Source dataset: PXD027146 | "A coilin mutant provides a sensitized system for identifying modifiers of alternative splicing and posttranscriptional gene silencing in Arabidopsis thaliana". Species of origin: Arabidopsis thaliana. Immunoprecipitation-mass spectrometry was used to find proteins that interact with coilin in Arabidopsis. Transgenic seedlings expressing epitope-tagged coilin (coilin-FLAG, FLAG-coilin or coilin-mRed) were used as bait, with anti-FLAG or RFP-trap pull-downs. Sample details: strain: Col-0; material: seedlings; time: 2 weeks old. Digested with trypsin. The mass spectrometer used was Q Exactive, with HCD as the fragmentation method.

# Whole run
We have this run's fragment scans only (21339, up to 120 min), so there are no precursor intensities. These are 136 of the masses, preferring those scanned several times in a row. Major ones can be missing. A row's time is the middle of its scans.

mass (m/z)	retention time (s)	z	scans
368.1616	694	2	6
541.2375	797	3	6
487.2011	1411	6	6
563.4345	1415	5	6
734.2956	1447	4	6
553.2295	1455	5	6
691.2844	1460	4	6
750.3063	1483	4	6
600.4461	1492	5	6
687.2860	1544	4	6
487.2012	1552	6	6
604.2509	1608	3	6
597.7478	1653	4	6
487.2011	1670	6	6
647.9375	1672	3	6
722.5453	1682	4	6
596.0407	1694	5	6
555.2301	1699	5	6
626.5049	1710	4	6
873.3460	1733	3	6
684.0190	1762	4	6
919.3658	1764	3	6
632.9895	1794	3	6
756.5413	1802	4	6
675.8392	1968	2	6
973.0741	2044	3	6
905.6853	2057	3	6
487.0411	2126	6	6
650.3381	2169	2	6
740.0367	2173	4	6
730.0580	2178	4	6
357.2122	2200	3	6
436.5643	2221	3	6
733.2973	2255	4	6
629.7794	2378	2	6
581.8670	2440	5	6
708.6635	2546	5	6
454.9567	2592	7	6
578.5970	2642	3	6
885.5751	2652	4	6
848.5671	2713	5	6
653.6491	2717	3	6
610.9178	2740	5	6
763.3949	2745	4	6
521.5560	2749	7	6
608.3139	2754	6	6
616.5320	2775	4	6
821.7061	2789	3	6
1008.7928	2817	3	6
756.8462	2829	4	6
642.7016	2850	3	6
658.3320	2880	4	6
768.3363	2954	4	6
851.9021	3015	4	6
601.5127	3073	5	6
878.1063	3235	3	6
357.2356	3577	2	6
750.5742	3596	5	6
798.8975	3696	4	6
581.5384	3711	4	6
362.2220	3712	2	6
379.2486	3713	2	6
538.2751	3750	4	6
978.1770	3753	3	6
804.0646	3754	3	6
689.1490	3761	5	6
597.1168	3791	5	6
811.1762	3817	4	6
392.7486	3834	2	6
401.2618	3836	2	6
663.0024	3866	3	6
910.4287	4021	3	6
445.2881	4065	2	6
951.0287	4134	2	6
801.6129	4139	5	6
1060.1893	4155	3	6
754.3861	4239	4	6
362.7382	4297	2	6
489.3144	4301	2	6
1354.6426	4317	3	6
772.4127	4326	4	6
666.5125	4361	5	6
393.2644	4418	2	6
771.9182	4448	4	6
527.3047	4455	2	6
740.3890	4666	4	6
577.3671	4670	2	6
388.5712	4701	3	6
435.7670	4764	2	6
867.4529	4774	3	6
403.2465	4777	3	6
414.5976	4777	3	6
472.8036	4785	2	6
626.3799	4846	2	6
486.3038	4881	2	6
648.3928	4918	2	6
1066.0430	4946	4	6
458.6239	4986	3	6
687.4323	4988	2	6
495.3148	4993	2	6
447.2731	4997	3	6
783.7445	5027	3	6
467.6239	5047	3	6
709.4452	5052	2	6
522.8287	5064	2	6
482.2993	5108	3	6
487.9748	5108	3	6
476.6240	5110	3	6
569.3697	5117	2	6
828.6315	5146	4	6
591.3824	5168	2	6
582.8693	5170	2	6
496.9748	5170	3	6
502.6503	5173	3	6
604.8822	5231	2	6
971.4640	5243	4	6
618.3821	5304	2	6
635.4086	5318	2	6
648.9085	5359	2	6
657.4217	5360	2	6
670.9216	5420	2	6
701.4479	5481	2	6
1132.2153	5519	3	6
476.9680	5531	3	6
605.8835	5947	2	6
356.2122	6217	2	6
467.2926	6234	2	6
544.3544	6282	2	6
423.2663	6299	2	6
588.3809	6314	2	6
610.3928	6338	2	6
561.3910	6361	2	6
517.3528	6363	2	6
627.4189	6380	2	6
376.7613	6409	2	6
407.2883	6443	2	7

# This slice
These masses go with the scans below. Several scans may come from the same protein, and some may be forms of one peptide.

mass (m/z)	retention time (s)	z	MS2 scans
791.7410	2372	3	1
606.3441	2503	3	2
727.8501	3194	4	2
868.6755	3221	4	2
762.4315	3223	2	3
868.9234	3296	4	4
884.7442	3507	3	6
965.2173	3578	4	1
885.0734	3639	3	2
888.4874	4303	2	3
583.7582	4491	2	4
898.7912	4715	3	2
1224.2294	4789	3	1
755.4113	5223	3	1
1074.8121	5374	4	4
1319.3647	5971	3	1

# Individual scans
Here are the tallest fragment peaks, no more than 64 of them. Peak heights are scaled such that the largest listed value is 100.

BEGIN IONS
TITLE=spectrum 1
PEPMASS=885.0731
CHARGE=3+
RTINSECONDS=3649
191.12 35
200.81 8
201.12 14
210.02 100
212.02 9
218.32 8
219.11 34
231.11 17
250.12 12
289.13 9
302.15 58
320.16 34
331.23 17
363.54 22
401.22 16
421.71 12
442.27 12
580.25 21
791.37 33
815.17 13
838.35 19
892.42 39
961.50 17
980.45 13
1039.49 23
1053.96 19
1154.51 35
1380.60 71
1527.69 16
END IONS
Annotated peaks:
m/z 331.23: y3 +LAK
m/z 791.37: y7
m/z 892.42: y8 +T
m/z 1039.49: y9 +F
m/z 1154.51: y10 +N[Deamidated]
m/z 1380.60: y12 +PE
m/z 1527.69: y13 +F
m/z 1053.96: y18(2+)
m/z 219.11: b2 +AF
m/z 320.16: b3 +T
m/z 201.12: y2-17
m/z 302.15: b3-18
m/z 401.22: b4-18
m/z 191.12: a2
Likeliest peptide: AFTVQFGSC[Carbamidomethyl]KFPEN[Deamidated]FTGC[Carbamidomethyl]QDLAK, 90%

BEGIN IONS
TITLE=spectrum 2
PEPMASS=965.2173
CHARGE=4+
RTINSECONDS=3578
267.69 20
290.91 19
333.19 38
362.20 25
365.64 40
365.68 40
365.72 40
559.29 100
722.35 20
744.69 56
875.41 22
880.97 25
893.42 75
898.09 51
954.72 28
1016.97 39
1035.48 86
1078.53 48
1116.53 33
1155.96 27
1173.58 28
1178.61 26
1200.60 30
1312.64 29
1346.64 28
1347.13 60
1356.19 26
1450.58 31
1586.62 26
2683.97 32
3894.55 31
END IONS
Annotated peaks:
m/z 333.19: y2 +WK
m/z 559.29: y4 +PE
m/z 722.35: y5 +Y
m/z 893.42: y7 +GN
m/z 1035.48: y9 +AA
m/z 1116.53: b21(2+)
m/z 744.69: b21(3+)
m/z 875.41: y7-18
m/z 1346.64: b25-18(2+)
m/z 1347.13: b25-17(2+)
Likeliest peptide: SLLEEDAIRVGGTNHSHATQDLYDSIAAGNYPEWK, 60%

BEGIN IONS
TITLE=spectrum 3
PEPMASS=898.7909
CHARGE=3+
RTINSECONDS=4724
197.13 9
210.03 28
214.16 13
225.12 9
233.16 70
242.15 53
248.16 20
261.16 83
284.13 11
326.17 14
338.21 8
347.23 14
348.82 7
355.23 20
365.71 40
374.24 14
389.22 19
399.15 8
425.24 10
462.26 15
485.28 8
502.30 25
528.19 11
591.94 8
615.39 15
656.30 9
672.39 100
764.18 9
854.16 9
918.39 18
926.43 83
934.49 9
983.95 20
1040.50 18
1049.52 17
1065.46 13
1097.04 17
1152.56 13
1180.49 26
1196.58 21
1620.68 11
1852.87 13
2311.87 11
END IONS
Annotated peaks:
m/z 248.16: y2 +TK
m/z 347.23: y3 +V
m/z 462.26: y4 +D
m/z 672.39: y6 +PL
m/z 934.49: y8 +FD
m/z 1049.52: y9 +D
m/z 1196.58: y10 +F
m/z 926.43: y16(2+)
m/z 983.95: y17(2+) +D
m/z 1040.50: y18(2+) +I
m/z 1097.04: y19(2+) +I
m/z 261.16: b2 +LF
m/z 374.24: b3 +I
m/z 502.30: b4 +Q
m/z 615.39: b5 +I
m/z 1152.56: y20-17(2+)
m/z 485.28: b4-17
m/z 233.16: a2
m/z 214.16: internal-IQ-28
m/z 242.15: internal-IQ
m/z 284.13: internal-DPA
m/z 355.23: internal-IQI
m/z 389.22: internal-FIQ
m/z 425.24: internal-PLDV
m/z 528.19: internal-PADED
Likeliest peptide: LFIQIIDPADEDKFDFDPLDVTK, 99%

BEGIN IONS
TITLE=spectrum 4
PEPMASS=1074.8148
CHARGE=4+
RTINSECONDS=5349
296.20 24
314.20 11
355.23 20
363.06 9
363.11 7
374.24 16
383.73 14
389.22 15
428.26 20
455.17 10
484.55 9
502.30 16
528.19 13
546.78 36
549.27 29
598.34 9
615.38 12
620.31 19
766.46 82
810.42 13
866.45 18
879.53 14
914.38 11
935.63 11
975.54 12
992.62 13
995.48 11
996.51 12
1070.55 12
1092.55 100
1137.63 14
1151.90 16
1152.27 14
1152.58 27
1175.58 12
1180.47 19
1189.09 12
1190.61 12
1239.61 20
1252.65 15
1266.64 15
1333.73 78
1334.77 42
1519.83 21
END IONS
Relative to scan 3, this peptide measures about 1601.88 Da heavier. Recurring here: scan 3's b3, b4 and b5.
Annotated peaks:
m/z 428.26: y4
m/z 766.46: y7 +PLQ
m/z 383.73: y7(2+)
m/z 879.53: y8 +L
m/z 992.62: y9 +I
m/z 1333.73: y12 +PED
m/z 1519.83: y13 +W
m/z 1137.63: y20(2+)
m/z 1151.90: y30(3+)
m/z 374.24: b3 +LFI
m/z 502.30: b4 +Q
m/z 615.38: b5 +I
m/z 1070.55: precursor-17(4+)
m/z 355.23: internal-IQI
m/z 389.22: internal-FIQ
m/z 528.19: internal-PADED
Likeliest peptide: LFIQIIDPADEDKFDFDPLDVTKTWPEDILPLQPVGR, 90%

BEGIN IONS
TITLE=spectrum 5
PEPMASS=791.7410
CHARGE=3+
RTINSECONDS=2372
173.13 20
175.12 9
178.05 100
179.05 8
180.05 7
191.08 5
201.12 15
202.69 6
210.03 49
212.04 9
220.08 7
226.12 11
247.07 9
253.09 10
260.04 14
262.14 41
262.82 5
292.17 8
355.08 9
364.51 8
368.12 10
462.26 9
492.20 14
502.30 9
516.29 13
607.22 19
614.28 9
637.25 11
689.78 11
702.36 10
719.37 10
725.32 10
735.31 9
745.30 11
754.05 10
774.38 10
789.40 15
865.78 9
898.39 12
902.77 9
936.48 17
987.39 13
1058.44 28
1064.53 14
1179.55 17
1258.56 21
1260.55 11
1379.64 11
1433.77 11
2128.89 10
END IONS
Annotated peaks:
m/z 175.12: y1 +R
m/z 516.29: y5
m/z 702.36: y6 +W
m/z 789.40: y7 +S
m/z 936.48: y8 +F
m/z 1064.53: y9 +Q
m/z 1179.55: y10 +D
m/z 462.26: b8(2+)
m/z 719.37: b13(2+)
Likeliest peptide: RLTGKHETASIDQFSWGVANR, 90%

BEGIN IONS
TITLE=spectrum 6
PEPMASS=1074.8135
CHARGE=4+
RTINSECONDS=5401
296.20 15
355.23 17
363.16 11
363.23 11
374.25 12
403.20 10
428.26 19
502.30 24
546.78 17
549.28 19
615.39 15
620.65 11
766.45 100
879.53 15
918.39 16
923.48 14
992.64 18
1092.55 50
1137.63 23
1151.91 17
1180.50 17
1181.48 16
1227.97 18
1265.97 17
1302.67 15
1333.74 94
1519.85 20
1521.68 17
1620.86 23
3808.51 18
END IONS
The same precursor as scan 4. Shared peaks include that scan's b5, y4, y7, y8, y9, y12, y20(2+) and y30(3+).
Annotated peaks:
m/z 428.26: y4
m/z 766.45: y7 +PLQ
m/z 879.53: y8 +L
m/z 992.64: y9 +I
m/z 1333.74: y12 +PED
m/z 1620.86: y14 +TW
m/z 1137.63: y20(2+)
m/z 1151.91: y30(3+)
m/z 374.25: b3 +LFI
m/z 502.30: b4 +Q
m/z 615.39: b5 +I
m/z 355.23: internal-IQI
Likeliest peptide: LFIQIIDPADEDKFDFDPLDVTKTWPEDILPLQPVGR, 90%

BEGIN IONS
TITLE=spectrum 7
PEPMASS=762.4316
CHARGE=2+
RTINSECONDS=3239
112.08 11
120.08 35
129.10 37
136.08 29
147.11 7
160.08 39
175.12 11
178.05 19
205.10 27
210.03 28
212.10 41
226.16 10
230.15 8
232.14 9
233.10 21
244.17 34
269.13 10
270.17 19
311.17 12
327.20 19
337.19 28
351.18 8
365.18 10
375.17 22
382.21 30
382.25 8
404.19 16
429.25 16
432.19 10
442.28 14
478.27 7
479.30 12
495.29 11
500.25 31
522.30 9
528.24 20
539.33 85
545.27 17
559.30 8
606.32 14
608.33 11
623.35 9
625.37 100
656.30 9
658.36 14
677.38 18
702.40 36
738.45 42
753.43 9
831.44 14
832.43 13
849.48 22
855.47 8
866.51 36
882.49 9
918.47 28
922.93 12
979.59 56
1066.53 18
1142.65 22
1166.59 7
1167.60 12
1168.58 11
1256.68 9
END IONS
Annotated peaks:
m/z 147.11: y1 +K
m/z 244.17: y2 +P
m/z 429.25: y4 +NA
m/z 625.37: y6 +PV
m/z 738.45: y7 +L
m/z 866.51: y8 +Q
m/z 979.59: y9 +L
m/z 1142.65: y10 +Y
m/z 677.38: y12(2+) +PN
m/z 382.21: b4
m/z 545.27: b5 +Y
m/z 658.36: b6 +L
m/z 129.10: y1-18
m/z 226.16: y2-18
m/z 849.48: y8-17
m/z 365.18: b4-17
m/z 528.24: b5-17
m/z 753.43: precursor-18(2+)
m/z 269.13: internal-GPN
m/z 311.17: internal-PVN
m/z 375.17: internal-PNY
m/z 432.19: internal-GPNY
m/z 136.08: immonium Y
Likeliest peptide: LGPNYLQLPVNAPK, 99%

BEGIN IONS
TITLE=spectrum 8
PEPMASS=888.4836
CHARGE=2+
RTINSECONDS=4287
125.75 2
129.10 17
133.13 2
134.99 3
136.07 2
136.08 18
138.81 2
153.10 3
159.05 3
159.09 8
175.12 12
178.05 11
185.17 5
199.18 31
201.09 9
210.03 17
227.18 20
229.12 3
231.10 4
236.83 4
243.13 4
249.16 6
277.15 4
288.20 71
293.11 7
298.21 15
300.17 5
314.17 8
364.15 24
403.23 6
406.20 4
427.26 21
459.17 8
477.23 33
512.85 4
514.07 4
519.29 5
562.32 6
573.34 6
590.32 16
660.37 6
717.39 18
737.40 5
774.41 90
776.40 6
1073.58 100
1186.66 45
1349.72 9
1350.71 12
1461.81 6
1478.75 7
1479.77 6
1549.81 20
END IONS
Annotated peaks:
m/z 175.12: y1 +R
m/z 288.20: y2 +L
m/z 403.23: y3 +D
m/z 573.34: y5 +GI
m/z 660.37: y6 +S
m/z 717.39: y7 +G
m/z 774.41: y8 +G
m/z 1073.58: y10 +WI
m/z 1186.66: y11 +I
m/z 1349.72: y12 +Y
m/z 1478.75: y13 +E
m/z 1549.81: y14 +A
m/z 227.18: b2 +II
m/z 298.21: b3 +A
m/z 427.26: b4 +E
m/z 590.32: b5 +Y
m/z 199.18: a2
m/z 562.32: a5
m/z 201.09: internal-AE
m/z 229.12: internal-ID
m/z 249.16: internal-YI-28
m/z 277.15: internal-YI
m/z 293.11: internal-EY
m/z 300.17: internal-IW
m/z 314.17: internal-IAE
m/z 364.15: internal-AEY
m/z 406.20: internal-EYI
m/z 477.23: internal-IAEY
m/z 136.08: immonium Y
m/z 159.09: immonium W
m/z 1350.71: y12 13C
Likeliest peptide: IIAEYIWIGGSGIDLR, 99%

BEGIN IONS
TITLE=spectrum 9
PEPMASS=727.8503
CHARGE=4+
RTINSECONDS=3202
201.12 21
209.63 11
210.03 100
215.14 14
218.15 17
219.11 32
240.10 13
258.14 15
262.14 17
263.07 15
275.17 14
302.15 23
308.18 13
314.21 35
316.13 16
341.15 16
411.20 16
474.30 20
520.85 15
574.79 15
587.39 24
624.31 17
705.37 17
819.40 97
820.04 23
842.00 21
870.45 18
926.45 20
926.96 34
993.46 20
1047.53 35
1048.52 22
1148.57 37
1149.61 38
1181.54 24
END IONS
Annotated peaks:
m/z 275.17: y2 +QK
m/z 474.30: y4 +AK
m/z 587.39: y5 +L
m/z 1047.53: y9
m/z 1148.57: y10 +T
m/z 574.79: y10(2+)
m/z 1181.54: y20(2+)
m/z 219.11: b2 +AF
m/z 258.14: y2-17
m/z 302.15: b3-18
m/z 341.15: internal-PEN
Likeliest peptide: AFTVQFGSC[Carbamidomethyl]KFPENFTGC[Carbamidomethyl]QDLAKQK, 90%

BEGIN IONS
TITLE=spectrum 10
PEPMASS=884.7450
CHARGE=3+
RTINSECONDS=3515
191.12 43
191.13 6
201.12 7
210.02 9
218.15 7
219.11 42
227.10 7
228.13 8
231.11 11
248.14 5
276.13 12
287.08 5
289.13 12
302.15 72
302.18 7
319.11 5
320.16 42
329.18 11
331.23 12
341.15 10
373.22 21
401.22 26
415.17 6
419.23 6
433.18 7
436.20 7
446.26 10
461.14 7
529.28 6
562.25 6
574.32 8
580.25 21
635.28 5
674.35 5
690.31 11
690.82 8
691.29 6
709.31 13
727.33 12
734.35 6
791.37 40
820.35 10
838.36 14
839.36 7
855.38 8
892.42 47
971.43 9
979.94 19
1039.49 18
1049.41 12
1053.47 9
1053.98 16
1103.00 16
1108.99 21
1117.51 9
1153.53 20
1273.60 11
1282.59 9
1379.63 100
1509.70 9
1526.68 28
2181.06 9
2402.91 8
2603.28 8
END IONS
Against scan 1, this peptide measures about 0.98 Da lighter. Shared peaks include that scan's b2, b3, y3, y7, y8 and y9. Moved by the same mass, divided by the ion's charge: scan 1's y10 to 1153.53, y12 to 1379.63, y13 to 1526.68, y18(2+) to 1053.47.
Annotated peaks:
m/z 218.15: y2 +AK
m/z 331.23: y3 +L
m/z 446.26: y4 +D
m/z 574.32: y5 +Q
m/z 734.35: y6 +C[Carbamidomethyl]
m/z 791.37: y7 +G
m/z 892.42: y8 +T
m/z 1039.49: y9 +F
m/z 1153.53: y10 +N
m/z 1379.63: y12 +PE
m/z 1526.68: y13 +F
m/z 979.94: y17(2+)
m/z 1053.47: y18(2+) +F
m/z 1117.51: y19(2+) +Q
m/z 219.11: b2 +AF
m/z 320.16: b3 +T
m/z 419.23: b4 +V
m/z 1273.60: b11
m/z 201.12: y2-17
m/z 971.43: y17-17(2+)
m/z 1108.99: y19-17(2+)
m/z 302.15: b3-18
m/z 401.22: b4-18
m/z 529.28: b5-18
m/z 191.12: a2
m/z 227.10: internal-PE
m/z 228.13: internal-VQ
m/z 248.14: internal-QF-28
m/z 276.13: internal-QF
m/z 289.13: internal-C[Carbamidomethyl]K
m/z 319.11: internal-TGC[Carbamidomethyl]
m/z 329.18: internal-TVQ
m/z 341.15: internal-PEN
m/z 373.22: internal-KFP
m/z 433.18: internal-GSC[Carbamidomethyl]K
m/z 436.20: internal-C[Carbamidomethyl]KF
m/z 461.14: internal-GC[Carbamidomethyl]QD
Likeliest peptide: AFTVQFGSC[Carbamidomethyl]KFPENFTGC[Carbamidomethyl]QDLAK, 99%

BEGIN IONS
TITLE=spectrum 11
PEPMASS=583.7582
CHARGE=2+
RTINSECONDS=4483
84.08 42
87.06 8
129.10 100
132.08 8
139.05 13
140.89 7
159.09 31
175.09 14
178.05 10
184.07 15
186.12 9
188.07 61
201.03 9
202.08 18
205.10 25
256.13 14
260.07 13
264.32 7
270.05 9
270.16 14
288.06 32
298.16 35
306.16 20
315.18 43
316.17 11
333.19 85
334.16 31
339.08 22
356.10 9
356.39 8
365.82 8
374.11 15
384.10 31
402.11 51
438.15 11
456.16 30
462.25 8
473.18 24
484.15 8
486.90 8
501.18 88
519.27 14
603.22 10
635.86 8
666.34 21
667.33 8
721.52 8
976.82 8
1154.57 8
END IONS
Annotated peaks:
m/z 205.10: y1 +W
m/z 333.19: y2 +K
m/z 519.27: y3 +W
m/z 666.34: y4 +F
m/z 201.03: b2 +C[Pyro-carbamidomethyl]G
m/z 288.06: b3 +S
m/z 402.11: b4 +N
m/z 501.18: b5 +V
m/z 315.18: y2-18
m/z 316.17: y2-17
m/z 270.05: b3-18
m/z 384.10: b4-18
m/z 484.15: b5-17
m/z 260.07: a3
m/z 374.11: a4
m/z 473.18: a5
m/z 462.25: internal-FWK
m/z 84.08: immonium K-17
m/z 87.06: immonium N
m/z 159.09: immonium W
Likeliest peptide: C[Pyro-carbamidomethyl]GSNVFWKW, 75%

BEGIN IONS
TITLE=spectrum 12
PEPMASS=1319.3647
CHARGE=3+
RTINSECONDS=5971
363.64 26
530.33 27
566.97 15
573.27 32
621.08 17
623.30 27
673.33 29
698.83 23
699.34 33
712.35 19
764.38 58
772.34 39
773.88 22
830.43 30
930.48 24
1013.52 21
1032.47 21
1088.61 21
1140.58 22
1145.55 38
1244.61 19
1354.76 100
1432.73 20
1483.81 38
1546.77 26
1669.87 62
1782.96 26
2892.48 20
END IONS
Annotated peaks:
m/z 530.33: y5
m/z 1354.76: y13
m/z 1483.81: y14 +E
m/z 1669.87: y15 +W
m/z 1782.96: y16 +L
m/z 772.34: b7
m/z 1032.47: b9 +PY
m/z 1145.55: b10 +I
m/z 573.27: b10(2+)
m/z 1244.61: b11 +V
m/z 673.33: b12(2+) +T
m/z 764.38: b14-18(2+)
Likeliest peptide: RPASNMDPYIVTSLLAETTLLWEPTLEAEALAAQKL, 90%

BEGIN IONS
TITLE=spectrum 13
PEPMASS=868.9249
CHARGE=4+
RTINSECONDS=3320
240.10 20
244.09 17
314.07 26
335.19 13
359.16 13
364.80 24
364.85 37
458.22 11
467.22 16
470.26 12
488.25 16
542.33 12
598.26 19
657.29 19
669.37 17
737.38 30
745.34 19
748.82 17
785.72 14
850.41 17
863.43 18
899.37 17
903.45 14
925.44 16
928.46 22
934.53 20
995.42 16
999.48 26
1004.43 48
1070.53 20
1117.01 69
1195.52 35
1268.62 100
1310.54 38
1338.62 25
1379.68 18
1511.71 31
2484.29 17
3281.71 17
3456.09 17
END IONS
Annotated peaks:
m/z 335.19: y3 +STK
m/z 850.41: y7
m/z 1195.52: y11
m/z 598.26: y11(2+)
m/z 1310.54: y12 +N[Deamidated]
m/z 748.82: y13(2+) +W
m/z 899.37: y16(2+) +EGD
m/z 1004.43: y18(2+) +PI
m/z 1117.01: y20(2+) +PK
m/z 925.44: y25(3+)
m/z 995.42: y18-18(2+)
m/z 244.09: internal-N[Deamidated]GA
m/z 359.16: internal-TEQ
Likeliest peptide: ITEQAGVVLTLDPKPIEGDWN[Deamidated]GAGC[Carbamidomethyl]HTNYSTK, 90%

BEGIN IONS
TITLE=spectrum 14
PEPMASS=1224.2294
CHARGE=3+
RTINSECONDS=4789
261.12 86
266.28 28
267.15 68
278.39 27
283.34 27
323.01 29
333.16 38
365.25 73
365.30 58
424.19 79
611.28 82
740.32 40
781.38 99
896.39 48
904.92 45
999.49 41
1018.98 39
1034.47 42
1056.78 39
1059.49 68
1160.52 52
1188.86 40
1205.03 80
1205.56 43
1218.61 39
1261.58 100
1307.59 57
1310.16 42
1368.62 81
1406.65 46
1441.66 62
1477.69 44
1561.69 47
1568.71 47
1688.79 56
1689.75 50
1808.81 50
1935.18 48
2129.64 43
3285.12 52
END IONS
Annotated peaks:
m/z 611.28: y5
m/z 781.38: y7 +AV
m/z 896.39: y8 +D
m/z 1059.49: y9 +Y
m/z 1160.52: y10 +T
m/z 1307.59: y11 +F
m/z 1406.65: y12 +V
m/z 1808.81: y16
m/z 904.92: y16(2+)
m/z 1205.03: y22(2+)
m/z 1261.58: y23(2+) +L
m/z 1441.66: y26(2+) +FNV
m/z 1688.79: y30(2+)
m/z 267.15: a2
m/z 261.12: internal-PY
m/z 333.16: internal-AFN
m/z 424.19: internal-PYY
Likeliest peptide: FFPYYAFNVLGGLDEEGKGC[Carbamidomethyl]VFTYDAVGSYER, 90%

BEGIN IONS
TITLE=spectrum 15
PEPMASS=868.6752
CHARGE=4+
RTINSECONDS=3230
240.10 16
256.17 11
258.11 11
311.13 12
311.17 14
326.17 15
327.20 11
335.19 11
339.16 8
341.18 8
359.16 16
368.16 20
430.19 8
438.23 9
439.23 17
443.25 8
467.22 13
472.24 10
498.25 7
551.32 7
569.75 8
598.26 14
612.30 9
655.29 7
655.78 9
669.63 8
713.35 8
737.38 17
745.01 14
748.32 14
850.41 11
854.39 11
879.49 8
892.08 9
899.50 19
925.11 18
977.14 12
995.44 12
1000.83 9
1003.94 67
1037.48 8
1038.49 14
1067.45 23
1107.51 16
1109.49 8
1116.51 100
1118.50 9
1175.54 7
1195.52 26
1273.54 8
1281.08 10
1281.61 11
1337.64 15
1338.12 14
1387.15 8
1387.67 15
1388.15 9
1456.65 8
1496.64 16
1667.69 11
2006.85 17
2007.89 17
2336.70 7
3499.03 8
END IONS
Relative to scan 13, this peptide measures about 1.00 Da lighter. Shared peaks include scan 13's y3, y7, y11 and y11(2+). Moved by the same mass, divided by the ion's charge: that scan's y13(2+) to 748.32, y18(2+) to 1003.94, y20(2+) to 1116.51, y25(3+) to 925.11.
Annotated peaks:
m/z 335.19: y3 +STK
m/z 498.25: y4 +Y
m/z 612.30: y5 +N
m/z 713.35: y6 +T
m/z 850.41: y7 +H
m/z 1067.45: y9 +GC[Carbamidomethyl]
m/z 569.75: y10(2+) +A
m/z 1195.52: y11 +G
m/z 598.26: y11(2+)
m/z 655.29: y12(2+) +N
m/z 748.32: y13(2+) +W
m/z 1667.69: y15 +GD
m/z 2006.85: y18 +PIE
m/z 1003.94: y18(2+)
m/z 669.63: y18(3+)
m/z 1116.51: y20(2+) +PK
m/z 1281.08: y23(2+) +TLD
m/z 854.39: y23(3+)
m/z 1337.64: y24(2+) +L
m/z 892.08: y24(3+)
m/z 1387.15: y25(2+) +V
m/z 925.11: y25(3+)
m/z 977.14: y27(3+) +GV
m/z 1000.83: y28(3+) +A
m/z 472.24: b4
m/z 1107.51: y20-18(2+)
m/z 326.17: b3-18
m/z 240.10: internal-EQ-18
m/z 256.17: internal-GVV
m/z 258.11: internal-EQ
m/z 327.20: internal-AGVV
m/z 341.18: internal-DPK
m/z 359.16: internal-TEQ
m/z 430.19: internal-TEQA
m/z 438.23: internal-DPKP
m/z 443.25: internal-LTLD
Likeliest peptide: ITEQAGVVLTLDPKPIEGDWNGAGC[Carbamidomethyl]HTNYSTK, 99%

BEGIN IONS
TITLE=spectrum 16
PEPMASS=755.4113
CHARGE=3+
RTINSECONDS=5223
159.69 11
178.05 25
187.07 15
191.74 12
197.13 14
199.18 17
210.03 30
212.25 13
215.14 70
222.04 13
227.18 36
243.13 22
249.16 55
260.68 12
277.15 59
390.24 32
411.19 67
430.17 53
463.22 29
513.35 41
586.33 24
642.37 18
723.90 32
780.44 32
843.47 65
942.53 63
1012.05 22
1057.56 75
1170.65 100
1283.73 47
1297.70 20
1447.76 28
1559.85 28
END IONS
Annotated peaks:
m/z 513.35: y4
m/z 843.47: y8
m/z 942.53: y9 +V
m/z 1057.56: y10 +D
m/z 1170.65: y11 +I
m/z 1283.73: y12 +I
m/z 642.37: y12(2+)
m/z 723.90: y13(2+) +Y
m/z 780.44: y14(2+) +I
m/z 243.13: b2 +EL
m/z 411.19: b4-18
m/z 215.14: a2
m/z 199.18: internal-II-28
m/z 227.18: internal-II
m/z 249.16: internal-YI-28
m/z 277.15: internal-YI
m/z 390.24: internal-YII
m/z 463.22: internal-LADY
Likeliest peptide: ELADYIIYIIDVSAGDKIPR, 90%

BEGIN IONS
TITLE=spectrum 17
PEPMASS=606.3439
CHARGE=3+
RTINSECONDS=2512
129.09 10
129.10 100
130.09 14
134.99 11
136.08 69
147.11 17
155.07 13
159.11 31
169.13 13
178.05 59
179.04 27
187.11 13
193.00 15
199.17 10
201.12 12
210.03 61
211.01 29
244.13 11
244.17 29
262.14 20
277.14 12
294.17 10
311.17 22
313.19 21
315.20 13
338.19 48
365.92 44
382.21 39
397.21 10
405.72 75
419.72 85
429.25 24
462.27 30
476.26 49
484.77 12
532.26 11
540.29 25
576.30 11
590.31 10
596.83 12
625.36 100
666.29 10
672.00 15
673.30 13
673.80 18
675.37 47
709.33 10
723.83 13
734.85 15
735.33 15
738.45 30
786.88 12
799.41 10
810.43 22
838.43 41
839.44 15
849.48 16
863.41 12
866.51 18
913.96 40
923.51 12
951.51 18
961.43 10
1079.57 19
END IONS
Relative to scan 7, this peptide measures about 293.16 Da heavier. The peaks in common include scan 7's y1, y2, y4, y6, y7 and y8. Moved by the same mass: that scan's b4 to 675.37 (b6 here), b5 to 838.43 (b7 here), b6 to 951.51 (b8 here).
Annotated peaks:
m/z 147.11: y1 +K
m/z 244.17: y2 +P
m/z 315.20: y3 +A
m/z 429.25: y4 +N
m/z 625.36: y6 +PV
m/z 313.19: y6(2+)
m/z 738.45: y7 +L
m/z 866.51: y8 +Q
m/z 294.17: b2 +HR
m/z 675.37: b6
m/z 338.19: b6(2+)
m/z 838.43: b7 +Y
m/z 419.72: b7(2+)
m/z 951.51: b8 +L
m/z 476.26: b8(2+)
m/z 1079.57: b9 +Q
m/z 540.29: b9(2+)
m/z 596.83: b10(2+) +L
m/z 129.10: y1-18
m/z 130.09: y1-17
m/z 849.48: y8-17
m/z 277.14: b2-17
m/z 810.43: a7
m/z 923.51: a8
m/z 311.17: internal-PVN
m/z 382.21: internal-LGPN
m/z 136.08: immonium Y
Likeliest peptide: HRLGPNYLQLPVNAPK, 99%

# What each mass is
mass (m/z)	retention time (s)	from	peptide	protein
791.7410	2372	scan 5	RLTGKHETASIDQFSWGVANR	GLN2
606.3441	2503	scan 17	HRLGPNYLQLPVNAPK	CAT2 (or a close relative)
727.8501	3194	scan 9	AFTVQFGSC[Carbamidomethyl]KFPENFTGC[Carbamidomethyl]QDLAKQK	PSAN
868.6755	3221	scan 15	ITEQAGVVLTLDPKPIEGDWNGAGC[Carbamidomethyl]HTNYSTK	GLN2
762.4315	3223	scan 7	LGPNYLQLPVNAPK	CAT2 (or a close relative)
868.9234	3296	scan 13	ITEQAGVVLTLDPKPIEGDWN[Deamidated]GAGC[Carbamidomethyl]HTNYSTK	GLN2
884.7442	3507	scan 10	AFTVQFGSC[Carbamidomethyl]KFPENFTGC[Carbamidomethyl]QDLAK	PSAN
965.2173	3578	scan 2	SLLEEDAIRVGGTNHSHATQDLYDSIAAGNYPEWK (uncertain)	CAT2, if the peptide is right
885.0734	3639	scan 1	AFTVQFGSC[Carbamidomethyl]KFPEN[Deamidated]FTGC[Carbamidomethyl]QDLAK	PSAN
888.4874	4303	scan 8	IIAEYIWIGGSGIDLR	GLN2
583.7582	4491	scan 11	C[Pyro-carbamidomethyl]GSNVFWKW (uncertain)	PSAN, if the peptide is right
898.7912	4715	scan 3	LFIQIIDPADEDKFDFDPLDVTK	CAT2
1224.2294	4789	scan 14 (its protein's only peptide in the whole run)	FFPYYAFNVLGGLDEEGKGC[Carbamidomethyl]VFTYDAVGSYER	PBF1 (rests on one peptide)
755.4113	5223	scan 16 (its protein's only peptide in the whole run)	ELADYIIYIIDVSAGDKIPR	Urease accessory protein G (A0A7G2EHD2) (rests on one peptide)
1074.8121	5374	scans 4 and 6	LFIQIIDPADEDKFDFDPLDVTKTWPEDILPLQPVGR	CAT2
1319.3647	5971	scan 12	RPASNMDPYIVTSLLAETTLLWEPTLEAEALAAQKL	GLN2

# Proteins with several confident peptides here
- Scans 1, 9 and 10: 2 peptides of Photosystem I reaction center subunit N, chloroplastic (PSAN, P49107). These scans cover residues 118-142 of its 171 residues. Scan 11 may belong here too.
- Scans 3, 4, 6, 7 and 17: 4 peptides of Catalase-2 (CAT2, P25819). These scans cover residues 269-305 and 354-369 of its 492 residues. 2 of the peptides could also come from a close relative. Scan 2 may belong here too.
- Scans 5, 8, 12, 13 and 15: 4 peptides of Glutamine synthetase, chloroplastic/mitochondrial (GLN2, Q43127). These scans cover residues 77-92, 282-313, 349-369 and 391-426 of its 430 residues.